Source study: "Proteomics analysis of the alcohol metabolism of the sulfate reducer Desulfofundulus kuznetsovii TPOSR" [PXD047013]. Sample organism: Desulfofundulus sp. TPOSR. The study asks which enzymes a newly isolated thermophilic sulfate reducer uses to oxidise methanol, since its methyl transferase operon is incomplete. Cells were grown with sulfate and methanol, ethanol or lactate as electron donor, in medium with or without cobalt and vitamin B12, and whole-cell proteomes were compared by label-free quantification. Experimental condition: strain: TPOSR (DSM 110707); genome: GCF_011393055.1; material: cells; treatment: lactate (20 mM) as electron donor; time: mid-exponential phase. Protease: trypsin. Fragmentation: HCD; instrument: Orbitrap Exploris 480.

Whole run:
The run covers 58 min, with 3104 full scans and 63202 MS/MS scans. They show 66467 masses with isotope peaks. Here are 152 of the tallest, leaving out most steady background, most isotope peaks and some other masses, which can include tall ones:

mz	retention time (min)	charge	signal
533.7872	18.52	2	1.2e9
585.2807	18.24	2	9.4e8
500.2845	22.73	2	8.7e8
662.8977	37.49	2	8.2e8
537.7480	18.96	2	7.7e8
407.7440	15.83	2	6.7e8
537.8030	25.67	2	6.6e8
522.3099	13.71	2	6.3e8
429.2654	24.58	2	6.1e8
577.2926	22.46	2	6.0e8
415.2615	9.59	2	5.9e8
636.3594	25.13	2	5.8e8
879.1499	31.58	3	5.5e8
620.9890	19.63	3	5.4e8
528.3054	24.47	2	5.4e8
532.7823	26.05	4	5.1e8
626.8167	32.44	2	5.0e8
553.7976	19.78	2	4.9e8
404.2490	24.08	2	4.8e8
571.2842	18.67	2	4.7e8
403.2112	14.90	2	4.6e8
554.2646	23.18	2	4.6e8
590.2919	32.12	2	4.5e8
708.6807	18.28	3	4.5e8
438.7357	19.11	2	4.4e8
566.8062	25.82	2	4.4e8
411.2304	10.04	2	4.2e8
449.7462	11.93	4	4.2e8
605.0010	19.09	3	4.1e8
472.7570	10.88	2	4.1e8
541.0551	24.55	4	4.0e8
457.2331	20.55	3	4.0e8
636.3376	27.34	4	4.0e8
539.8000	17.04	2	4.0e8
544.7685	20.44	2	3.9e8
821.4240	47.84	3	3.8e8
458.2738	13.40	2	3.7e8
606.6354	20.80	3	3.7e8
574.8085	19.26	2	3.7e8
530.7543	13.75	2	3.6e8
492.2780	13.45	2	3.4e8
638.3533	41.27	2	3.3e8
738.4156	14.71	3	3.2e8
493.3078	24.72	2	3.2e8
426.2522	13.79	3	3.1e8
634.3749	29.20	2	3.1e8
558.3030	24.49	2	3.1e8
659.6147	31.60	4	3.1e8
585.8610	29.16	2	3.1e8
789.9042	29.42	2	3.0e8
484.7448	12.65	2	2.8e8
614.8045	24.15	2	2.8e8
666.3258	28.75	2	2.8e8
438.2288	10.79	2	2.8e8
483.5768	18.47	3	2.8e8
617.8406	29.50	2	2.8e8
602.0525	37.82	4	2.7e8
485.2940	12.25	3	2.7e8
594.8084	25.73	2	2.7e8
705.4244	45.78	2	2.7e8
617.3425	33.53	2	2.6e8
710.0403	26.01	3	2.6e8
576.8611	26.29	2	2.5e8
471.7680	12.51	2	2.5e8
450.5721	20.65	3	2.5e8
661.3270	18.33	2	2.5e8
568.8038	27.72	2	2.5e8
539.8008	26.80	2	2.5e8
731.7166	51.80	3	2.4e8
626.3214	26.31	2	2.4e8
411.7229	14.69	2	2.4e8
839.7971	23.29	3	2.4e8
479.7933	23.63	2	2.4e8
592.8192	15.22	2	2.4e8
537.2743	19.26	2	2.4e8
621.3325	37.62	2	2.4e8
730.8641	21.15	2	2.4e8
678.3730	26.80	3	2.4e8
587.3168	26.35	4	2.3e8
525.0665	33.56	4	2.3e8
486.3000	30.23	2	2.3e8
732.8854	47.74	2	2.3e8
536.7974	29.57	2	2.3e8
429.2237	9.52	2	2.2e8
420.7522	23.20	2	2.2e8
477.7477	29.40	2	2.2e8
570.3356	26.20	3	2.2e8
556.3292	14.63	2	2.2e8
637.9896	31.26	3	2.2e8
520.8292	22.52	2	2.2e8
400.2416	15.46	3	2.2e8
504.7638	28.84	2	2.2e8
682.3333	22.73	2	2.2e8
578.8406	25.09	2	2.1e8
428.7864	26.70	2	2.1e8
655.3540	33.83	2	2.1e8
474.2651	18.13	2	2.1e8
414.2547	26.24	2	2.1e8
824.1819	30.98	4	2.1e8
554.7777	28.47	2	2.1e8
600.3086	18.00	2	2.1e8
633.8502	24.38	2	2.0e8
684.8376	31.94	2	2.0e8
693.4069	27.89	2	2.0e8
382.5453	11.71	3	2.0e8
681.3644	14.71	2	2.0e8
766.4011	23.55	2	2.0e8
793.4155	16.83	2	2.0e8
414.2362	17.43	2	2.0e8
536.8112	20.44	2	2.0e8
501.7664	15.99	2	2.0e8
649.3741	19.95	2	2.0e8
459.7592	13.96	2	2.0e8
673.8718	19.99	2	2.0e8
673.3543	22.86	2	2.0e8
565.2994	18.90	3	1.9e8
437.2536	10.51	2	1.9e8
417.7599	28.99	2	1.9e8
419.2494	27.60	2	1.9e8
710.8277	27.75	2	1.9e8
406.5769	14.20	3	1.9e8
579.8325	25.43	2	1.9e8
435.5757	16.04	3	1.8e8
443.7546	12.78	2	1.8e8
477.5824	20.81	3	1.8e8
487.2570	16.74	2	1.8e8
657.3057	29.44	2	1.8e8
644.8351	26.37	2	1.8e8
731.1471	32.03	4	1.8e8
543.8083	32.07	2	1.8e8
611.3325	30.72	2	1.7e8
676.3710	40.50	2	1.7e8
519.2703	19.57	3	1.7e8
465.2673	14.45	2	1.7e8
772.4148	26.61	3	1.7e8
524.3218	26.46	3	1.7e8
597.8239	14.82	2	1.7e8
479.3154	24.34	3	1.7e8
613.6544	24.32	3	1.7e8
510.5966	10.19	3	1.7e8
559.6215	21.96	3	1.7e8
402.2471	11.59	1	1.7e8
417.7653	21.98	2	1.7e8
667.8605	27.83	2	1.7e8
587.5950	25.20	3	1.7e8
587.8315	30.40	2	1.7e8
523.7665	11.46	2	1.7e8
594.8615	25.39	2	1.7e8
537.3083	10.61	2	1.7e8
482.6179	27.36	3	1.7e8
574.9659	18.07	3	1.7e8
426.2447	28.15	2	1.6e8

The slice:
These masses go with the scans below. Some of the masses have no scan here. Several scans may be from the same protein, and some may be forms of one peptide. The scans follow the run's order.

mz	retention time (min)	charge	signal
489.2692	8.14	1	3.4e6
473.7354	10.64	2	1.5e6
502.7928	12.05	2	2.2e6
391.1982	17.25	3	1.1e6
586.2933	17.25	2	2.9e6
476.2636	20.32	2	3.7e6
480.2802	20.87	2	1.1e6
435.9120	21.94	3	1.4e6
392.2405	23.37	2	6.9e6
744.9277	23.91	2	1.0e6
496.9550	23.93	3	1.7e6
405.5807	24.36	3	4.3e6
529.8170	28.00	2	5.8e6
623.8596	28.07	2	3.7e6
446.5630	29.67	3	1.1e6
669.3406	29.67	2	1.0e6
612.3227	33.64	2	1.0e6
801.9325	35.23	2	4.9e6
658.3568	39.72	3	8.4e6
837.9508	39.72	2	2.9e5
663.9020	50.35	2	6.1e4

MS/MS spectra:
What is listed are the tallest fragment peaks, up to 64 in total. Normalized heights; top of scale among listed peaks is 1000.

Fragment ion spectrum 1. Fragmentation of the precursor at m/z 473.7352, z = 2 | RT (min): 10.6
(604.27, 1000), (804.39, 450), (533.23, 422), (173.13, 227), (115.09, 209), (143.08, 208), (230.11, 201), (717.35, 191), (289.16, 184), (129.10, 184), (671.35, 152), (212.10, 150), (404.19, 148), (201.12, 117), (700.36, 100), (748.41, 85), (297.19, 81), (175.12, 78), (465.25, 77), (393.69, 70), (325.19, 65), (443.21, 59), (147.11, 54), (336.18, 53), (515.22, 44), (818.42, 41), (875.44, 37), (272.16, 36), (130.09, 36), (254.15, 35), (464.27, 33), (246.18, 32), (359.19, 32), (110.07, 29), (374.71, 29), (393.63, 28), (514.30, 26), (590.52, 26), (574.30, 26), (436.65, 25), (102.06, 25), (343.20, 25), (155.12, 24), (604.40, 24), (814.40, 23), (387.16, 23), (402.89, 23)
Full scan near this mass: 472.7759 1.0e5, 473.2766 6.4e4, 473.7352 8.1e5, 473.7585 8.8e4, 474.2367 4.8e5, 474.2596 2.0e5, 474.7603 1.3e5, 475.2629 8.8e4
Explained peaks: 175.12 is y1 +R, 289.16 is y3 +GG, 404.19 is y4 +D, 533.23 is y5 +E, 604.27 is y6 +A, 717.35 is y7 +L, 359.19 is y7²⁺, 804.39 is y8 +S, 143.08 is b2 +AA, 230.11 is b3 +S, 343.20 is b4 +L, 387.16 is y4-NH3, 515.22 is y5-H2O, 393.69 is y8-H2O²⁺, 212.10 is b3-H2O, 325.19 is b4-H2O, 115.09 is a2, 173.13 is int. SL-CO, 201.12 is int. SL, 102.06 is immonium E
Ranked matches:
- AASLAEDGGR	99%

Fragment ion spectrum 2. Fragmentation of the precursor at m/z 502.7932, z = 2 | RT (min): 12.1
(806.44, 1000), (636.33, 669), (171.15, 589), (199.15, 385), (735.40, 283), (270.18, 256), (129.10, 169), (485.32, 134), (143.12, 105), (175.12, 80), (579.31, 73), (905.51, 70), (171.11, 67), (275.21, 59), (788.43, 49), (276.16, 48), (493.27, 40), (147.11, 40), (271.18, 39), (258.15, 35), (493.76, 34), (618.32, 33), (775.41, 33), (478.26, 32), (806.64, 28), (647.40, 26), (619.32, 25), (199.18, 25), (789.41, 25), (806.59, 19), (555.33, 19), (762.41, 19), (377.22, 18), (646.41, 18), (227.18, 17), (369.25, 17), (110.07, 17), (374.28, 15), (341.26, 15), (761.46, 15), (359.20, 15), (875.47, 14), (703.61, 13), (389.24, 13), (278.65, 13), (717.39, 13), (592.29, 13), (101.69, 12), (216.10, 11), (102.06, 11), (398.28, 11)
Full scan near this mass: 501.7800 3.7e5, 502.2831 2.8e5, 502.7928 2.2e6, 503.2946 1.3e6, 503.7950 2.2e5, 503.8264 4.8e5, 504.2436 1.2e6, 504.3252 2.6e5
Explained peaks: 175.12 is y1 +R, 377.22 is y3 +TT, 478.26 is y4 +T, 579.31 is y5 +T, 636.33 is y6 +G, 735.40 is y7 +V, 806.44 is y8 +A, 905.51 is y9 +V, 199.15 is b2 +VV, 270.18 is b3 +A, 369.25 is b4 +V, 359.20 is y3-H2O, 618.32 is y6-H2O, 717.39 is y7-H2O, 788.43 is y8-H2O, 789.41 is y8-NH3, 171.15 is a2, 341.26 is a4, 143.12 is int. VA-CO, 171.11 is int. VA, 258.15 is int. VGT
Ranked matches:
- VVAVGTTTTR	99%

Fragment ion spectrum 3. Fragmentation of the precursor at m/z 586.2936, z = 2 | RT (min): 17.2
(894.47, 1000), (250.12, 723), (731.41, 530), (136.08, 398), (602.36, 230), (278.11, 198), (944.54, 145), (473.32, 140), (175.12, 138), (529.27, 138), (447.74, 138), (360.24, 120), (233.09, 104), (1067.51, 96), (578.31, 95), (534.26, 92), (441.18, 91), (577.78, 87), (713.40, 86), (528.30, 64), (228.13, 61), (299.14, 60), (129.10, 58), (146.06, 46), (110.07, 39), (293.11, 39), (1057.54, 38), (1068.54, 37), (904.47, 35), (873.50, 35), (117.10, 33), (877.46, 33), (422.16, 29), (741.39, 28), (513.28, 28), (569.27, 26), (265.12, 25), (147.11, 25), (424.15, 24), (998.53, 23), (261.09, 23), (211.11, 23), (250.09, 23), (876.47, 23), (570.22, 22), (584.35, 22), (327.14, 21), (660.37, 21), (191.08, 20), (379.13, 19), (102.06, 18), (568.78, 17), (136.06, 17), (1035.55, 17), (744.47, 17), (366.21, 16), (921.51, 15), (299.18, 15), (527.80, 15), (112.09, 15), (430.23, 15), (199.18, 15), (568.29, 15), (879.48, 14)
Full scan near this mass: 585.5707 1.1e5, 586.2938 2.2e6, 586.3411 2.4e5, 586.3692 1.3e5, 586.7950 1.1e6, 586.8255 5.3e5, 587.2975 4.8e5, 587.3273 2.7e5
Explained peaks: 175.12 is y1 +R, 360.24 is y3 +GK, 473.32 is y4 +I, 602.36 is y5 +E, 731.41 is y6 +E, 366.21 is y6²⁺, 894.47 is y7 +Y, 447.74 is y7²⁺, 1057.54 is y8 +Y, 529.27 is y8²⁺, 278.11 is b2 +NY, 441.18 is b3 +Y, 570.22 is b4 +E, 584.35 is y5-H2O, 713.40 is y6-H2O, 876.47 is y7-H2O, 261.09 is b2-NH3, 424.15 is b3-NH3, 250.12 is a2, 577.78 is precursor-NH3²⁺, 265.12 is int. YE-CO, 293.11 is int. YE, 299.14 is int. YY-CO, 327.14 is int. YY, 422.16 is int. YEE, 102.06 is immonium E, 112.09 is immonium R-NH3, 136.08 is immonium Y
Ranked matches:
- NYYEEIGKR	99%

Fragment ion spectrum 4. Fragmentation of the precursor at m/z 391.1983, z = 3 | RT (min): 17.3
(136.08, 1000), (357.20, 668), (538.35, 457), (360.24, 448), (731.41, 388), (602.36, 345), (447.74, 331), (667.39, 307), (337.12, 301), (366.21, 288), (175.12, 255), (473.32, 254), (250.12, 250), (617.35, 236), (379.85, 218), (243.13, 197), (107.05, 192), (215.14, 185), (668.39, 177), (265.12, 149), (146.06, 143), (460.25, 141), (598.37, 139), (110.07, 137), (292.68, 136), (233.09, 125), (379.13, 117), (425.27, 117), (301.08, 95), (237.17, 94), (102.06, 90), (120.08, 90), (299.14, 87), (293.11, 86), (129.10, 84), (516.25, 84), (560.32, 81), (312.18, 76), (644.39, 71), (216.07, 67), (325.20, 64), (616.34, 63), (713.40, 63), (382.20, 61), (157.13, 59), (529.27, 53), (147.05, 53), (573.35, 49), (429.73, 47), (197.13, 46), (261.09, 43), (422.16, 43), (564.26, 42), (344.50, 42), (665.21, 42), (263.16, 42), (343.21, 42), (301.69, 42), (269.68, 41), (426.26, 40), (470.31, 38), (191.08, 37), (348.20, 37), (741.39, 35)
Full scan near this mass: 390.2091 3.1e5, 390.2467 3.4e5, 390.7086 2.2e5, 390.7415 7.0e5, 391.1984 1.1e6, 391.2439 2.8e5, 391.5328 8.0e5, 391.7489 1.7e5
The same neutral mass as scan 3, at another charge and at about the same time. Recurring here: scan 3's y1, y3, y4, y5, y6, y6²⁺, y7²⁺ and y8²⁺.
Explained peaks: 175.12 is y1 +R, 360.24 is y3 +GK, 473.32 is y4 +I, 237.17 is y4²⁺, 602.36 is y5 +E, 301.69 is y5²⁺, 731.41 is y6 +E, 366.21 is y6²⁺, 447.74 is y7²⁺ +Y, 529.27 is y8²⁺ +Y, 343.21 is y3-NH3, 292.68 is y5-H2O²⁺, 713.40 is y6-H2O, 357.20 is y6-H2O²⁺, 261.09 is b2-NH3, 250.12 is a2, 215.14 is int. EI-CO, 243.13 is int. EI, 265.12 is int. YE-CO, 293.11 is int. YE, 422.16 is int. YEE, 102.06 is immonium E, 136.08 is immonium Y
Ranked matches:
- NYYEEIGKR	99%

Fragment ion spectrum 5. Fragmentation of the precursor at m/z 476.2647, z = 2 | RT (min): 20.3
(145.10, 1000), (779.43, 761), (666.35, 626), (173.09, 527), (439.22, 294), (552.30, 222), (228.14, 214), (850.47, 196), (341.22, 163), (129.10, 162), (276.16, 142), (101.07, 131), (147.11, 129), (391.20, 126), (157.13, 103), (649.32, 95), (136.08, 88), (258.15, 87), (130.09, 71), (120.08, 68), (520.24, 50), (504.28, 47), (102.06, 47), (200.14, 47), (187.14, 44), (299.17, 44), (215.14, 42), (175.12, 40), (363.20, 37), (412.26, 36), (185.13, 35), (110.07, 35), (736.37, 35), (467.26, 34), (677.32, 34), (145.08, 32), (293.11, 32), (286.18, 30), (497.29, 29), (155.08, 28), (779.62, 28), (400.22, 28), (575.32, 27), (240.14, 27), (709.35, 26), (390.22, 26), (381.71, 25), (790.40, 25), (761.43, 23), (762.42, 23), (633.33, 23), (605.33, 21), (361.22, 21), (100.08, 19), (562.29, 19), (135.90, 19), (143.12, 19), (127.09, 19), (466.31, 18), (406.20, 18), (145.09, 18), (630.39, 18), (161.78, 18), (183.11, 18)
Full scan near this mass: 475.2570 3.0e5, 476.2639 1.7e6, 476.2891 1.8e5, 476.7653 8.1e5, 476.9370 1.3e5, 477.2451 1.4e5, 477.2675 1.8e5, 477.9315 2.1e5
Explained peaks: 147.11 is y1 +K, 276.16 is y2 +E, 439.22 is y3 +Y, 552.30 is y4 +L, 666.35 is y5 +N, 779.43 is y6 +I, 390.22 is y6²⁺, 850.47 is y7 +A, 173.09 is b2 +TA, 286.18 is b3 +I, 400.22 is b4 +N, 129.10 is y1-H2O, 130.09 is y1-NH3, 258.15 is y2-H2O, 649.32 is y5-NH3, 381.71 is y6-NH3²⁺, 155.08 is b2-H2O, 145.10 is a2, 467.26 is precursor-H2O²⁺, 157.13 is int. AI-CO, 185.13 is int. AI, 200.14 is int. IN-CO, 228.14 is int. IN, 293.11 is int. YE, 299.17 is int. AIN, 341.22 is int. INL, 391.20 is int. NLY, 406.20 is int. LYE, 412.26 is int. AINL, 504.28 is int. INLY, 520.24 is int. NLYE, 102.06 is immonium E, 136.08 is immonium Y
Ranked matches:
- TAINLYEK	99%

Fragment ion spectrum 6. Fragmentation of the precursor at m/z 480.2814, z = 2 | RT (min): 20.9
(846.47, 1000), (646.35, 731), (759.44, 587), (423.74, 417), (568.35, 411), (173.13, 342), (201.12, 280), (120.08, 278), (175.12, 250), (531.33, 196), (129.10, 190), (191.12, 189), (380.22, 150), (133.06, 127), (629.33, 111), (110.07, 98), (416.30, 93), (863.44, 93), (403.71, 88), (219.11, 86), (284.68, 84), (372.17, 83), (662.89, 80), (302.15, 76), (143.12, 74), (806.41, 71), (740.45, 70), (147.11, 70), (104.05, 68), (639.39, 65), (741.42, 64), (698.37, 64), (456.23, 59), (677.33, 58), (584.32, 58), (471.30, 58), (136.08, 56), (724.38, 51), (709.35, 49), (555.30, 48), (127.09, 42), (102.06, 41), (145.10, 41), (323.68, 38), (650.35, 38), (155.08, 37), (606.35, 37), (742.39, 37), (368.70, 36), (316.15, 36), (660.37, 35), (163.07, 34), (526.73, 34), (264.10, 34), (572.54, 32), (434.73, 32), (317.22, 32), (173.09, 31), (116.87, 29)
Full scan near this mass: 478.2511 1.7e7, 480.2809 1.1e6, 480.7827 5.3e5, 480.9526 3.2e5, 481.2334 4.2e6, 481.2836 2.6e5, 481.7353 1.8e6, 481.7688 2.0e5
Explained peaks: 175.12 is y1 +R, 416.30 is y3 +LK, 531.33 is y4 +D, 646.35 is y5 +D, 323.68 is y5²⁺, 759.44 is y6 +I, 380.22 is y6²⁺, 846.47 is y7 +S, 423.74 is y7²⁺, 201.12 is b2 +IS, 629.33 is y5-NH3, 741.42 is y6-H2O, 173.13 is a2, 316.15 is int. SID
Ranked matches:
- ISIDDLKR	99%

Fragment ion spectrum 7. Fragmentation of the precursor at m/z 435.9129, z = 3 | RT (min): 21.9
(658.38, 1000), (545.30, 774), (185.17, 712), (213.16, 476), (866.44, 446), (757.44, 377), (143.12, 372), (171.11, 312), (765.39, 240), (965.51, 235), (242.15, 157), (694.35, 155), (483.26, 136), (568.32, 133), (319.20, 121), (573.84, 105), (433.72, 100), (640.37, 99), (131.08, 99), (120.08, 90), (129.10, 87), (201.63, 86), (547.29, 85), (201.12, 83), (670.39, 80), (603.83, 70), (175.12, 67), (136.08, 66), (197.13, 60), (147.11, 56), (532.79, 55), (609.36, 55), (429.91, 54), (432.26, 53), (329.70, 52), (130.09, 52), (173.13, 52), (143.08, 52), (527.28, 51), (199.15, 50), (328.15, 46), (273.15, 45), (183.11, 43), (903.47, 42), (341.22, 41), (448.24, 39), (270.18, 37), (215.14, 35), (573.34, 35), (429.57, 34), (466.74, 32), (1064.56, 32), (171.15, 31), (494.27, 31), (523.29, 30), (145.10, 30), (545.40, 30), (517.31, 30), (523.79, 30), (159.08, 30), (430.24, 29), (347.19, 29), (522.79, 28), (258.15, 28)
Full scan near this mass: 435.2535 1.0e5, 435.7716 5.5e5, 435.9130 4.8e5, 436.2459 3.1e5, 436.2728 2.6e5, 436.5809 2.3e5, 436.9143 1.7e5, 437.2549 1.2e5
Explained peaks: 147.11 is y1 +K, 183.11 is y3²⁺ +AF, 523.29 is y5 +GT, 866.44 is y8 +E[Methyl]EA, 433.72 is y8²⁺, 965.51 is y9 +V, 483.26 is y9²⁺, 1064.56 is y10 +V, 532.79 is y10²⁺, 568.32 is y11²⁺ +A, 171.11 is b2 +GL, 242.15 is b3 +A, 341.22 is b4 +V, 129.10 is y1-H2O, 130.09 is y1-NH3, 523.79 is y10-H2O²⁺, 143.12 is a2, 429.91 is precursor-H2O³⁺, 430.24 is precursor-NH3³⁺, 270.18 is int. AVV, 120.08 is immonium F
Ranked matches:
- GLAVVE[Methyl]EAGTAFK	30%
- GLAVVEE[Methyl]AGTAFK	30%

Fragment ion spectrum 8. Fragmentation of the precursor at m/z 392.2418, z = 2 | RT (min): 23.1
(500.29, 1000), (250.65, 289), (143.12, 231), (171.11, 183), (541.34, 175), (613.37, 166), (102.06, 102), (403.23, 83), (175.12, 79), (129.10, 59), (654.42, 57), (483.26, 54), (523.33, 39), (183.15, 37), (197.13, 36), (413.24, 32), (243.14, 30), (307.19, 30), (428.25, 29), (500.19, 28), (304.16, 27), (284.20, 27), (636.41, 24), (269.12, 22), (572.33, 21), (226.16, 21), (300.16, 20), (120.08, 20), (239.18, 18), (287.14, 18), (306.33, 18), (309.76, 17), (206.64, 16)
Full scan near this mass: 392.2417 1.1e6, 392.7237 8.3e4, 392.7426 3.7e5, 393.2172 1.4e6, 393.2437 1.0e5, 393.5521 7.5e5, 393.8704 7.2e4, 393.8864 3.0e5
Explained peaks: 175.12 is y1 +R, 304.16 is y2 +E, 403.23 is y3 +V, 500.29 is y4 +P, 250.65 is y4²⁺, 613.37 is y5 +L, 307.19 is y5²⁺, 171.11 is b2 +IG, 284.20 is b3 +L, 287.14 is y2-NH3, 483.26 is y4-NH3, 143.12 is a2, 197.13 is int. PV, 102.06 is immonium E
Ranked matches:
- IGLPVER	85%

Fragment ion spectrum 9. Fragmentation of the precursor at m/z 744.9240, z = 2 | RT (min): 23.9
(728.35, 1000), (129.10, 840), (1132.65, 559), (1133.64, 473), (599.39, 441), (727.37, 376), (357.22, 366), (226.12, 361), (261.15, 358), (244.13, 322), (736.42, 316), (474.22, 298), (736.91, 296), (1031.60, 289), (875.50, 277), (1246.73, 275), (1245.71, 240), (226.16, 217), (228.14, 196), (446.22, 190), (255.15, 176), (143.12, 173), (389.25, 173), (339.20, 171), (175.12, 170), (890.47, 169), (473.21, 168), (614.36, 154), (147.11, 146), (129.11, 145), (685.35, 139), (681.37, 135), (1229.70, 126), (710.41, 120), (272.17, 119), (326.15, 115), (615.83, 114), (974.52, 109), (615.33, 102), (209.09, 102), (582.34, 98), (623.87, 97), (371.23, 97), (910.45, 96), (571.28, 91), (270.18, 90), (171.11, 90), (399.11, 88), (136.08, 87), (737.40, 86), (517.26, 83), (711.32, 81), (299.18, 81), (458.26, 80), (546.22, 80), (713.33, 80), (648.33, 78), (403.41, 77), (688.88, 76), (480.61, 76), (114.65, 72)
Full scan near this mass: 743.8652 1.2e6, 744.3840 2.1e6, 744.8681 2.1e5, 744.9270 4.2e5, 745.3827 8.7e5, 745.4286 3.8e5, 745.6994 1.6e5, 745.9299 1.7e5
Explained peaks: 147.11 is y1 +K, 261.15 is y2 +N, 389.25 is y3 +K, 599.39 is y5 +PL, 875.50 is y7 +FE, 1031.60 is y9 +GV, 1132.65 is y10 +T, 1245.71 is y11 +L, 244.13 is b2 +DK, 357.22 is b3 +L, 458.26 is b4 +T, 614.36 is b6 +GV, 890.47 is b8 +FE, 129.10 is y1-H2O, 710.41 is y6-H2O, 226.12 is b2-H2O, 339.20 is b3-H2O, 736.42 is precursor-NH3²⁺, 371.23 is int. LTGV
Ranked matches:
- DKLTGVFEPLKNK	90%

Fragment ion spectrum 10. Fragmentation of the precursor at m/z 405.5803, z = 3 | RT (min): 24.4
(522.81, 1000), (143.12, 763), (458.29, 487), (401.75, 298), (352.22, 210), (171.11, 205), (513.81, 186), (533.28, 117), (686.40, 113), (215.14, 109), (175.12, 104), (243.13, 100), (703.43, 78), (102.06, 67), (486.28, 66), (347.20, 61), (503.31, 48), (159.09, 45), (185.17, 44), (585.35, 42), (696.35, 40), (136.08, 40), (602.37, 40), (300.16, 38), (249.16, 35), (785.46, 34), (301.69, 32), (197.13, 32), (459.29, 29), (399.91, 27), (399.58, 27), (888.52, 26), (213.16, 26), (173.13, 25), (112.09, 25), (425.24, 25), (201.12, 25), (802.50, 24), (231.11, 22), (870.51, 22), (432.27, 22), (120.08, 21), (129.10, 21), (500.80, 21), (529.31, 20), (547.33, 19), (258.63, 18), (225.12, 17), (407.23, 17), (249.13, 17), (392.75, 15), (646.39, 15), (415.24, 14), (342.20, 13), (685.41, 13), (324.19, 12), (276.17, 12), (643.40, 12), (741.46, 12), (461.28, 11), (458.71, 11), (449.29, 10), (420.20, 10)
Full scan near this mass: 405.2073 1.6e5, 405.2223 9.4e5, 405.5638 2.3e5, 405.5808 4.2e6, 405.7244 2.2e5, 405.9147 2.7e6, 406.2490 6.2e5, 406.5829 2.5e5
Explained peaks: 175.12 is y1 +R, 432.27 is y3 +TR, 503.31 is y4 +A, 602.37 is y5 +V, 301.69 is y5²⁺, 703.43 is y6 +T, 352.22 is y6²⁺, 802.50 is y7 +V, 401.75 is y7²⁺, 458.29 is y8²⁺ +L, 522.81 is y9²⁺ +E, 171.11 is b2 +GL, 300.16 is b3 +E, 415.24 is y3-NH3, 486.28 is y4-NH3, 585.35 is y5-NH3, 685.41 is y6-H2O, 686.40 is y6-NH3, 785.46 is y7-NH3, 392.75 is y7-H2O²⁺, 449.29 is y8-H2O²⁺, 513.81 is y9-H2O²⁺, 143.12 is a2, 399.58 is precursor-H2O³⁺, 173.13 is int. VT-CO, 185.17 is int. LV-CO, 201.12 is int. VT, 213.16 is int. LV, 215.14 is int. LE-CO, 225.12 is int. LE-H2O, 243.13 is int. LE, 324.19 is int. ELV-H2O, 342.20 is int. ELV, 102.06 is immonium E, 112.09 is immonium R-NH3, 399.91 is precursor-H2O³⁺ iso1
Ranked matches:
- GLELVTVATRR	99%

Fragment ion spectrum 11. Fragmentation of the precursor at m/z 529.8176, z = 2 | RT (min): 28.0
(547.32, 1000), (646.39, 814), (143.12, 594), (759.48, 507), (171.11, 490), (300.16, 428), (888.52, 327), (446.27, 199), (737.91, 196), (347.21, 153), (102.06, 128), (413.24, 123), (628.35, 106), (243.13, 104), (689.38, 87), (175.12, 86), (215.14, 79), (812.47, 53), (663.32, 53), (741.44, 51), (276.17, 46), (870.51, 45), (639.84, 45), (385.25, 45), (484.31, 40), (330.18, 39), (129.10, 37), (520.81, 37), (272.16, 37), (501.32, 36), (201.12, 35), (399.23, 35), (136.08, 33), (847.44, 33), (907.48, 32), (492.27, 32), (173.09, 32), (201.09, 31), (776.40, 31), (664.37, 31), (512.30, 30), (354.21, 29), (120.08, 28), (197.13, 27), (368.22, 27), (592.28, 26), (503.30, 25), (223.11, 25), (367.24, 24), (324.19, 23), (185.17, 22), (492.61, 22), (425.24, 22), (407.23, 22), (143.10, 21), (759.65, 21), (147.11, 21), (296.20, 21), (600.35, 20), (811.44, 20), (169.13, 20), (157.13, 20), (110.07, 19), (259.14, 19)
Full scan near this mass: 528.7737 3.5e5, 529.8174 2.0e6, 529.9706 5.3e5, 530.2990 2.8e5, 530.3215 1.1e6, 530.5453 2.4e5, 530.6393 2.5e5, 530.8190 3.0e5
Compared with scan 10, this peptide measures about 156.10 Da lighter. Shared peaks include that scan's b2, b3 and y1. Shifted by that mass: scan 10's y3 to 276.17 (y2 here), y4 to 347.21 (y3 here), y5 to 446.27 (y4 here), y6 to 547.32 (y5 here), y7 to 646.39 (y6 here).
Explained peaks: 175.12 is y1 +R, 276.17 is y2 +T, 347.21 is y3 +A, 446.27 is y4 +V, 547.32 is y5 +T, 646.39 is y6 +V, 759.48 is y7 +L, 888.52 is y8 +E, 171.11 is b2 +GL, 300.16 is b3 +E, 413.24 is b4 +L, 512.30 is b5 +V, 259.14 is y2-NH3, 330.18 is y3-NH3, 870.51 is y8-H2O, 143.12 is a2, 272.16 is a3, 385.25 is a4, 484.31 is a5, 520.81 is precursor-H2O²⁺, 173.09 is int. AT, 201.12 is int. VT, 215.14 is int. LE-CO, 243.13 is int. LE, 102.06 is immonium E
Ranked matches:
- GLELVTVATR	99%

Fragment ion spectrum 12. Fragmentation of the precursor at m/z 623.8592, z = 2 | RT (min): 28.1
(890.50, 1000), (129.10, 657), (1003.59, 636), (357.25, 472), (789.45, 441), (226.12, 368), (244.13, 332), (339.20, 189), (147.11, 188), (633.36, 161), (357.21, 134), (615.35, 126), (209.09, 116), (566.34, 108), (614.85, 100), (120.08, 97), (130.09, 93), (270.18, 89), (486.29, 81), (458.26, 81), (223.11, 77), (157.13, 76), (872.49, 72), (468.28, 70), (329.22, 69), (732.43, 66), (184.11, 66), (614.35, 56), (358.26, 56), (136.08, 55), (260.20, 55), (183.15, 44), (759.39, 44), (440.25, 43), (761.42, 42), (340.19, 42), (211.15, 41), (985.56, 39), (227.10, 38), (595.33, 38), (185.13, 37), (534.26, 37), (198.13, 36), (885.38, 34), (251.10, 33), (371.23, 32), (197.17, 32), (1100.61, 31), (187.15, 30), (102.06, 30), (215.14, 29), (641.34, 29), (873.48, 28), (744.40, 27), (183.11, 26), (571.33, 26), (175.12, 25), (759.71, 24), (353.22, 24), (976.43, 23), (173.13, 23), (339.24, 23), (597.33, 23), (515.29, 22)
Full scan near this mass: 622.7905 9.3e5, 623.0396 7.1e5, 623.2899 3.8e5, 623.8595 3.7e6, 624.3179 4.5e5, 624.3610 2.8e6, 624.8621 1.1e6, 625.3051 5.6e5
Compared with scan 9, the neutral mass is about 242.13 Da lighter. Recurring here: that scan's b2, b3, b4, b6 and y1. Moved by the same mass: scan 9's y7 to 633.36 (y5 here), y9 to 789.45 (y7 here), y11 to 1003.59 (y9 here).
Explained peaks: 147.11 is y1 +K, 260.20 is y2 +L, 357.25 is y3 +P, 486.29 is y4 +E, 633.36 is y5 +F, 732.43 is y6 +V, 789.45 is y7 +G, 890.50 is y8 +T, 1003.59 is y9 +L, 566.34 is y10²⁺ +K, 244.13 is b2 +DK, 357.21 is b3 +L, 458.26 is b4 +T, 515.29 is b5 +G, 614.35 is b6 +V, 761.42 is b7 +F, 1100.61 is b10 +EPL, 129.10 is y1-H2O, 130.09 is y1-NH3, 339.24 is y3-H2O, 468.28 is y4-H2O, 872.49 is y8-H2O, 873.48 is y8-NH3, 985.56 is y9-H2O, 226.12 is b2-H2O, 227.10 is b2-NH3, 339.20 is b3-H2O, 440.25 is b4-H2O, 597.33 is b6-NH3, 744.40 is b7-NH3, 329.22 is a3, 614.85 is precursor-H2O²⁺, 183.15 is int. PL-CO, 187.15 is int. LT-CO, 211.15 is int. PL, 215.14 is int. LT, 371.23 is int. LTGV, 102.06 is immonium E, 120.08 is immonium F, 615.35 is precursor-H2O²⁺ iso1
Ranked matches:
- DKLTGVFEPLK	99%

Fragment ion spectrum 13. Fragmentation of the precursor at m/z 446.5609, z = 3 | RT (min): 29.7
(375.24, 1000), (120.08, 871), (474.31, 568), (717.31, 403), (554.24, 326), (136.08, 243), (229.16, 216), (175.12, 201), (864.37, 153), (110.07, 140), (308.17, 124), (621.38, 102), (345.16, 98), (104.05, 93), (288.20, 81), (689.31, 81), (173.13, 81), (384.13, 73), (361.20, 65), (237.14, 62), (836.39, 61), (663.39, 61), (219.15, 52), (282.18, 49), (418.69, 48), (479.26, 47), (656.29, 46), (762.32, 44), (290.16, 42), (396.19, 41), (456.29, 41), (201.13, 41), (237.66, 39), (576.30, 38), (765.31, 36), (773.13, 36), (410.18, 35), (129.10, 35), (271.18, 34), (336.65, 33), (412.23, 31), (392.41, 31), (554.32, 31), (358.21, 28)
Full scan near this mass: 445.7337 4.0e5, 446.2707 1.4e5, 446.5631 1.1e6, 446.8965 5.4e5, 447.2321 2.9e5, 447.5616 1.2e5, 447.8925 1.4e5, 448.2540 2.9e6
Explained peaks: 175.12 is y1 +R, 288.20 is y2 +I, 375.24 is y3 +S, 474.31 is y4 +V, 237.66 is y4²⁺, 621.38 is y5 +F, 308.17 is b3 +AVH, 554.24 is b5 +MD, 717.31 is b6 +Y, 864.37 is b7 +F, 271.18 is y2-NH3, 358.21 is y3-NH3, 456.29 is y4-H2O, 290.16 is b3-H2O, 689.31 is a6, 173.13 is int. SI-CO, 201.13 is int. SI, 237.14 is int. VH, 384.13 is int. HMD, 104.05 is immonium M, 110.07 is immonium H, 120.08 is immonium F, 136.08 is immonium Y
Ranked matches:
- AVHMDYFVSIR	99%

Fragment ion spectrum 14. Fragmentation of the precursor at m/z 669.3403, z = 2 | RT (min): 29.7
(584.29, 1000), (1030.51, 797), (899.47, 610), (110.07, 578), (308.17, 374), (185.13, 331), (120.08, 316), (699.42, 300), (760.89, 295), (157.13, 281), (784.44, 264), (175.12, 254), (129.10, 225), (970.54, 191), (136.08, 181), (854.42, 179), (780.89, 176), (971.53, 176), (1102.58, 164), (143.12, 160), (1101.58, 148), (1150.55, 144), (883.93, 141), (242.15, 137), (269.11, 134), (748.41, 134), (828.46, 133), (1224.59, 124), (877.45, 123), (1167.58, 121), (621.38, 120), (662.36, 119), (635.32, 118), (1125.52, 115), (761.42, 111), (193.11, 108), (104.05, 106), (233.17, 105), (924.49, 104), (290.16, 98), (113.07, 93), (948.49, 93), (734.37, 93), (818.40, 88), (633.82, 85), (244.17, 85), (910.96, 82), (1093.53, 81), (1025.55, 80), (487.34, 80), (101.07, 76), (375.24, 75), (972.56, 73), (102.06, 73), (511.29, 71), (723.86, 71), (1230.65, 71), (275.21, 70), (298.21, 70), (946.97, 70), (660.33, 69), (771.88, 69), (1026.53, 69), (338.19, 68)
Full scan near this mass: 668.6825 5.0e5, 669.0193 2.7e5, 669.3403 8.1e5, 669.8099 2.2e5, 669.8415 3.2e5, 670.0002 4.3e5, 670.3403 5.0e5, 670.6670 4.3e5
Same neutral mass as scan 13, at another charge and at about the same time. Shared peaks include scan 13's b3, y1, y3 and y5.
Explained peaks: 175.12 is y1 +R, 375.24 is y3 +SI, 621.38 is y5 +FV, 784.44 is y6 +Y, 899.47 is y7 +D, 1030.51 is y8 +M, 1167.58 is y9 +H, 584.29 is y9²⁺, 633.82 is y10²⁺ +V, 308.17 is b3 +AVH, 1150.55 is y9-NH3, 290.16 is b3-H2O, 143.12 is a2, 660.33 is precursor-H2O²⁺, 269.11 is int. HM, 104.05 is immonium M, 110.07 is immonium H, 120.08 is immonium F, 136.08 is immonium Y
Ranked matches:
- AVHMDYFVSIR	99%
Apparently also in the isolation window: LALFNSEQMAAEPDKIAR, 3+, precursor 668.68. Ions: 185.13 is b2, 298.21 is b3, 487.34 is y4, 699.42 is y6, 828.46 is y7, 970.54 is y9, 1101.58 is y10

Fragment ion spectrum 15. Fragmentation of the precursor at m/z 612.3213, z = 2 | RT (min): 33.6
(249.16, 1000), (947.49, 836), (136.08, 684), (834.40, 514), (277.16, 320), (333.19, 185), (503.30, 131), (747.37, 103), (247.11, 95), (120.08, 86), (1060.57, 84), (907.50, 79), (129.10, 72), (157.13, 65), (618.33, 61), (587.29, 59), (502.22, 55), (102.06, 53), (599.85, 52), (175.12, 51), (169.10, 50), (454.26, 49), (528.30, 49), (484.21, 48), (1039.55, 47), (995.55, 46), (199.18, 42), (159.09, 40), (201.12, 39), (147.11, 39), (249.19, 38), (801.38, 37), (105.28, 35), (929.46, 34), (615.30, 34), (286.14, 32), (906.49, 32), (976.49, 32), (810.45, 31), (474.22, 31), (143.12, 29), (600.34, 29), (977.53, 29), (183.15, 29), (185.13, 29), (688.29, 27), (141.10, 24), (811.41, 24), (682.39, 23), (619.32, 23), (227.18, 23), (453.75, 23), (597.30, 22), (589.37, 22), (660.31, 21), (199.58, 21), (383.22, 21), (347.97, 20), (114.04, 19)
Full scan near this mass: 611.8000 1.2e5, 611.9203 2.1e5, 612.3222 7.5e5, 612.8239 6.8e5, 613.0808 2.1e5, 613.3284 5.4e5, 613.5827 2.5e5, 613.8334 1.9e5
Explained peaks: 147.11 is y1 +K, 333.19 is y2 +W, 503.30 is y4 +GL, 618.33 is y5 +D, 747.37 is y6 +E, 834.40 is y7 +S, 947.49 is y8 +I, 1060.57 is y9 +I, 277.16 is b2 +YI, 129.10 is y1-H2O, 249.16 is a2, 199.18 is int. II-CO, 201.12 is int. IS, 227.18 is int. II, 286.14 is int. DGL, 102.06 is immonium E, 136.08 is immonium Y, 159.09 is immonium W
Ranked matches:
- YIISEDGLWK	99%

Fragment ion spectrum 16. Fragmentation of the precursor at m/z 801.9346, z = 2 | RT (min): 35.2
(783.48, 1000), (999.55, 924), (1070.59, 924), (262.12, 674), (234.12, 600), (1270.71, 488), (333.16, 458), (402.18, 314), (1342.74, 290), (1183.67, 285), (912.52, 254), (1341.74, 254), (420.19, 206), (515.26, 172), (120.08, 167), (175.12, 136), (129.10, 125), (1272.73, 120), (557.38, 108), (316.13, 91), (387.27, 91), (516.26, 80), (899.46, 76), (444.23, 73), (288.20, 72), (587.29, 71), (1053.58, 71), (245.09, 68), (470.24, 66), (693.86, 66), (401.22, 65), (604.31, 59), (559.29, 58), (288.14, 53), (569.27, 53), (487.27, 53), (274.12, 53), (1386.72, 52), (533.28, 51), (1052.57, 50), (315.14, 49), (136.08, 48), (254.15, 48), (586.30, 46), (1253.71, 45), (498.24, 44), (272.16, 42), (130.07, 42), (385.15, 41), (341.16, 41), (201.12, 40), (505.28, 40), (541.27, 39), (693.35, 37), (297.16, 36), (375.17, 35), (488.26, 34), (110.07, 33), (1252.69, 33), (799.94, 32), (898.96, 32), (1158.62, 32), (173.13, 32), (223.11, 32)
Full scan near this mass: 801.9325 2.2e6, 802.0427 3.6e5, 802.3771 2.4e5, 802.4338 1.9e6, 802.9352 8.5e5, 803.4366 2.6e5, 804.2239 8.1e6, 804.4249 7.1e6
Explained peaks: 175.12 is y1 +R, 288.20 is y2 +L, 387.27 is y3 +V, 557.38 is y5 +AV, 783.48 is y7 +PE, 912.52 is y8 +E, 999.55 is y9 +S, 1070.59 is y10 +A, 1183.67 is y11 +L, 1270.71 is y12 +S, 1341.74 is y13 +A, 262.12 is b2 +NF, 333.16 is b3 +A, 420.19 is b4 +S, 533.28 is b5 +L, 604.31 is b6 +A, 1052.57 is y10-H2O, 1252.69 is y12-H2O, 245.09 is b2-NH3, 315.14 is b3-H2O, 316.13 is b3-NH3, 402.18 is b4-H2O, 515.26 is b5-H2O, 586.30 is b6-H2O, 587.29 is b6-NH3, 234.12 is a2, 505.28 is a5, 173.13 is int. SL-CO, 201.12 is int. SL, 254.15 is int. ASL-H2O, 272.16 is int. ASL, 120.08 is immonium F, 1342.74 is y13 iso1
Ranked matches:
- NFASLASEPEAVVLR	99%

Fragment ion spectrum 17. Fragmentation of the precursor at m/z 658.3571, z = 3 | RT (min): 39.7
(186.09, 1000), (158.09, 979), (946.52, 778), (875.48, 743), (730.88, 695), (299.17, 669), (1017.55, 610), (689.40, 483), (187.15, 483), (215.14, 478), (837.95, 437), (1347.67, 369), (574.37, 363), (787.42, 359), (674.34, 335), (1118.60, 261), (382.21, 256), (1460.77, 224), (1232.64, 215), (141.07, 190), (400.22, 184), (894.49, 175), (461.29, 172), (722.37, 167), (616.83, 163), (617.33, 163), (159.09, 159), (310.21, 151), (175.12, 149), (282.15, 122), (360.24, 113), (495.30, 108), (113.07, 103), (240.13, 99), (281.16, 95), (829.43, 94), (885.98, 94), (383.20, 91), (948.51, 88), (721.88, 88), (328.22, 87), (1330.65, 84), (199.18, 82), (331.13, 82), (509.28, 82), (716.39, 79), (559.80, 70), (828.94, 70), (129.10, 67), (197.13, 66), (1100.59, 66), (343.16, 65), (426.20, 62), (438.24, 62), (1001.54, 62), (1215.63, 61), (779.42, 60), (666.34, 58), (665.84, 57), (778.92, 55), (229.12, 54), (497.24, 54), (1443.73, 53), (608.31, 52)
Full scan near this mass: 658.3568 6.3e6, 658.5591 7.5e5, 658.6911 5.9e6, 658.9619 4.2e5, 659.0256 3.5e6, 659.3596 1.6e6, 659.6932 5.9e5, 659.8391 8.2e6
Explained peaks: 175.12 is y1 +R, 360.24 is y3 +GK, 461.29 is y4 +T, 574.37 is y5 +L, 689.40 is y6 +D, 875.48 is y7 +W, 438.24 is y7²⁺, 946.52 is y8 +A, 1017.55 is y9 +A, 509.28 is y9²⁺, 1118.60 is y10 +T, 559.80 is y10²⁺, 1232.64 is y11 +N, 616.83 is y11²⁺, 1347.67 is y12 +D, 674.34 is y12²⁺, 1460.77 is y13 +L, 730.88 is y13²⁺, 787.42 is y14²⁺ +I, 837.95 is y15²⁺ +T, 894.49 is y16²⁺ +L, 186.09 is b2 +NA, 299.17 is b3 +L, 400.22 is b4 +T, 1100.59 is y10-H2O, 1215.63 is y11-NH3, 608.31 is y11-NH3²⁺, 1330.65 is y12-NH3, 1443.73 is y13-NH3, 721.88 is y13-H2O²⁺, 722.37 is y13-NH3²⁺, 828.94 is y15-H2O²⁺, 829.43 is y15-NH3²⁺, 885.98 is y16-NH3²⁺, 281.16 is b3-H2O, 282.15 is b3-NH3, 382.21 is b4-H2O, 383.20 is b4-NH3, 495.30 is b5-H2O, 158.09 is a2, 187.15 is int. LT-CO, 197.13 is int. LT-H2O, 215.14 is int. LT, 229.12 is int. LD, 310.21 is int. LTI-H2O, 328.22 is int. LTI, 331.13 is int. DNT, 343.16 is int. LDN, 159.09 is immonium W, 617.33 is y11²⁺ iso1
Ranked matches:
- NALTILDNTAAWDLTGKR	99%

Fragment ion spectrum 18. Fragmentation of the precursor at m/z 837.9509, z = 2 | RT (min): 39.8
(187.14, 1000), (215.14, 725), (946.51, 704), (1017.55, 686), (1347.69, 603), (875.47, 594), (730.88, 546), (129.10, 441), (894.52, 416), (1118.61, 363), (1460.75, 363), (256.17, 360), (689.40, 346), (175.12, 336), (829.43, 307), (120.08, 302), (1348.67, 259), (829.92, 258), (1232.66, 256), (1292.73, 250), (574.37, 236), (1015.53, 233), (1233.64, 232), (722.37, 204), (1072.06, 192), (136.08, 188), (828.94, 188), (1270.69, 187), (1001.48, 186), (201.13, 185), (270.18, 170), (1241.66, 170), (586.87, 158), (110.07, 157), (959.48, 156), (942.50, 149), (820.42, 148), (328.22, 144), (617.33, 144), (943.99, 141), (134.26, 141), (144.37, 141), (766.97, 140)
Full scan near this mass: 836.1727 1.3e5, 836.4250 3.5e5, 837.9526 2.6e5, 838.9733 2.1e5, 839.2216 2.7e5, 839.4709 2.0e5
Relative to scan 17, this peptide measures about 298.16 Da lighter. The two peak together, so the shorter may have broken off the longer in the ion source. Shared peaks include scan 17's y7, y8, y9, y10, y11, y12, y13 and y13²⁺.
Explained peaks: 175.12 is y1 +R, 574.37 is y5, 689.40 is y6 +D, 875.47 is y7 +W, 946.51 is y8 +A, 1017.55 is y9 +A, 1118.61 is y10 +T, 1232.66 is y11 +N, 1347.69 is y12 +D, 1460.75 is y13 +L, 730.88 is y13²⁺, 215.14 is b2 +TI, 328.22 is b3 +L, 722.37 is y13-NH3²⁺, 187.14 is a2, 828.94 is precursor-H2O²⁺, 829.43 is precursor-NH3²⁺
Ranked matches:
- TILDNTAAWDLTGKR	99%

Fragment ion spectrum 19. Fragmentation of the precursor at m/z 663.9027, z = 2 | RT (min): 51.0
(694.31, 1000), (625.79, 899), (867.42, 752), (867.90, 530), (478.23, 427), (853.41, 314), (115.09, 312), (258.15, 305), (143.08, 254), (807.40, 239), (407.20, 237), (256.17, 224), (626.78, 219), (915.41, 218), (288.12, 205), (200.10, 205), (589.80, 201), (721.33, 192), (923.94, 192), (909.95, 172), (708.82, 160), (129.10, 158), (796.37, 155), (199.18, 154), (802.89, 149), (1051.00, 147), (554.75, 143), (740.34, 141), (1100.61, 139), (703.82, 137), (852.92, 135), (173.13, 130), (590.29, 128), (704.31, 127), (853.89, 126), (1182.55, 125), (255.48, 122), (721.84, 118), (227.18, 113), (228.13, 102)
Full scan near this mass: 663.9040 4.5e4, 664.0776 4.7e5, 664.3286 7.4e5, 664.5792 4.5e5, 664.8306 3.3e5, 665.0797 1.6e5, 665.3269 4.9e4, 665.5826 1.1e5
Explained peaks: no ion series assigned
Ranked matches: no peptide assigned

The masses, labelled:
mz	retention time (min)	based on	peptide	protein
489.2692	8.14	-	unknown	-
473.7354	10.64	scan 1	AASLAEDGGR	Methyl-accepting chemotaxis protein (A0A1M6AJZ8)
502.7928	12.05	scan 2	VVAVGTTTTR	queA
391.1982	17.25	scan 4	NYYEEIGKR	Repressor LexA (A0A1M6KEX5)
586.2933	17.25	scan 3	NYYEEIGKR	Repressor LexA (A0A1M6KEX5)
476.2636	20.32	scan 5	TAINLYEK	Repressor LexA (A0A1M6KEX5)
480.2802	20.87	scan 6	ISIDDLKR	Repressor LexA (A0A1M6KEX5)
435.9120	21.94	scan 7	GLAVVE[Methyl]EAGTAFK (only a guess)	Methyl-accepting chemotaxis protein (A0A1M6AJZ8), if the peptide is right
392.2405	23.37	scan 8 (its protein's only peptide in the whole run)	IGLPVER	NAD(P)-binding protein (A0A6N7IQ89) (rests on one peptide)
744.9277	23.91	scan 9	DKLTGVFEPLKNK	DUF2442 domain-containing protein (A0A6N7IQK5)
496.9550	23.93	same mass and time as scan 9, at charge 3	DKLTGVFEPLKNK	DUF2442 domain-containing protein (A0A6N7IQK5)
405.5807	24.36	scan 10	GLELVTVATRR	ilvE
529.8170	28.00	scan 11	GLELVTVATR	ilvE
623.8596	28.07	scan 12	DKLTGVFEPLK	DUF2442 domain-containing protein (A0A6N7IQK5)
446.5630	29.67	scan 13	AVHMDYFVSIR	Chromosome partition protein Smc (A0A1M6IZG0)
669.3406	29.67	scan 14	AVHMDYFVSIR	Chromosome partition protein Smc (A0A1M6IZG0)
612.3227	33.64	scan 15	YIISEDGLWK	Repressor LexA (A0A1M6KEX5)
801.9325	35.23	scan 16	NFASLASEPEAVVLR	DUF3786 domain-containing protein (A0A1M6DKE7)
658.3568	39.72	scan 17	NALTILDNTAAWDLTGKR	DUF2442 domain-containing protein (A0A6N7IQK5)
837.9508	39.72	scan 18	TILDNTAAWDLTGKR	DUF2442 domain-containing protein (A0A6N7IQK5)
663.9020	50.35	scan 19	unknown	-

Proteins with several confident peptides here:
- Scans 3, 4, 5, 6 and 15: 4 peptides of Repressor LexA (SAMN02745219_02861, A0A1M6KEX5, Desulfofundulus thermosubterraneus). These scans cover residues 3-11, 35-42, 47-54 and 173-182 of its 270 residues.
- Scans 9, 12, 17 and 18: 4 peptides of DUF2442 domain-containing protein (GFC01_06255, A0A6N7IQK5, Desulfofundulus thermobenzoicus). These scans cover residues 35-47 and 52-69 of its 99 residues.
- Scans 10 and 11: 2 peptides of Branched-chain-amino-acid aminotransferase (ilvE, A0A1M6E5K7, Desulfofundulus thermosubterraneus). These scans cover residues 130-140 of its 302 residues.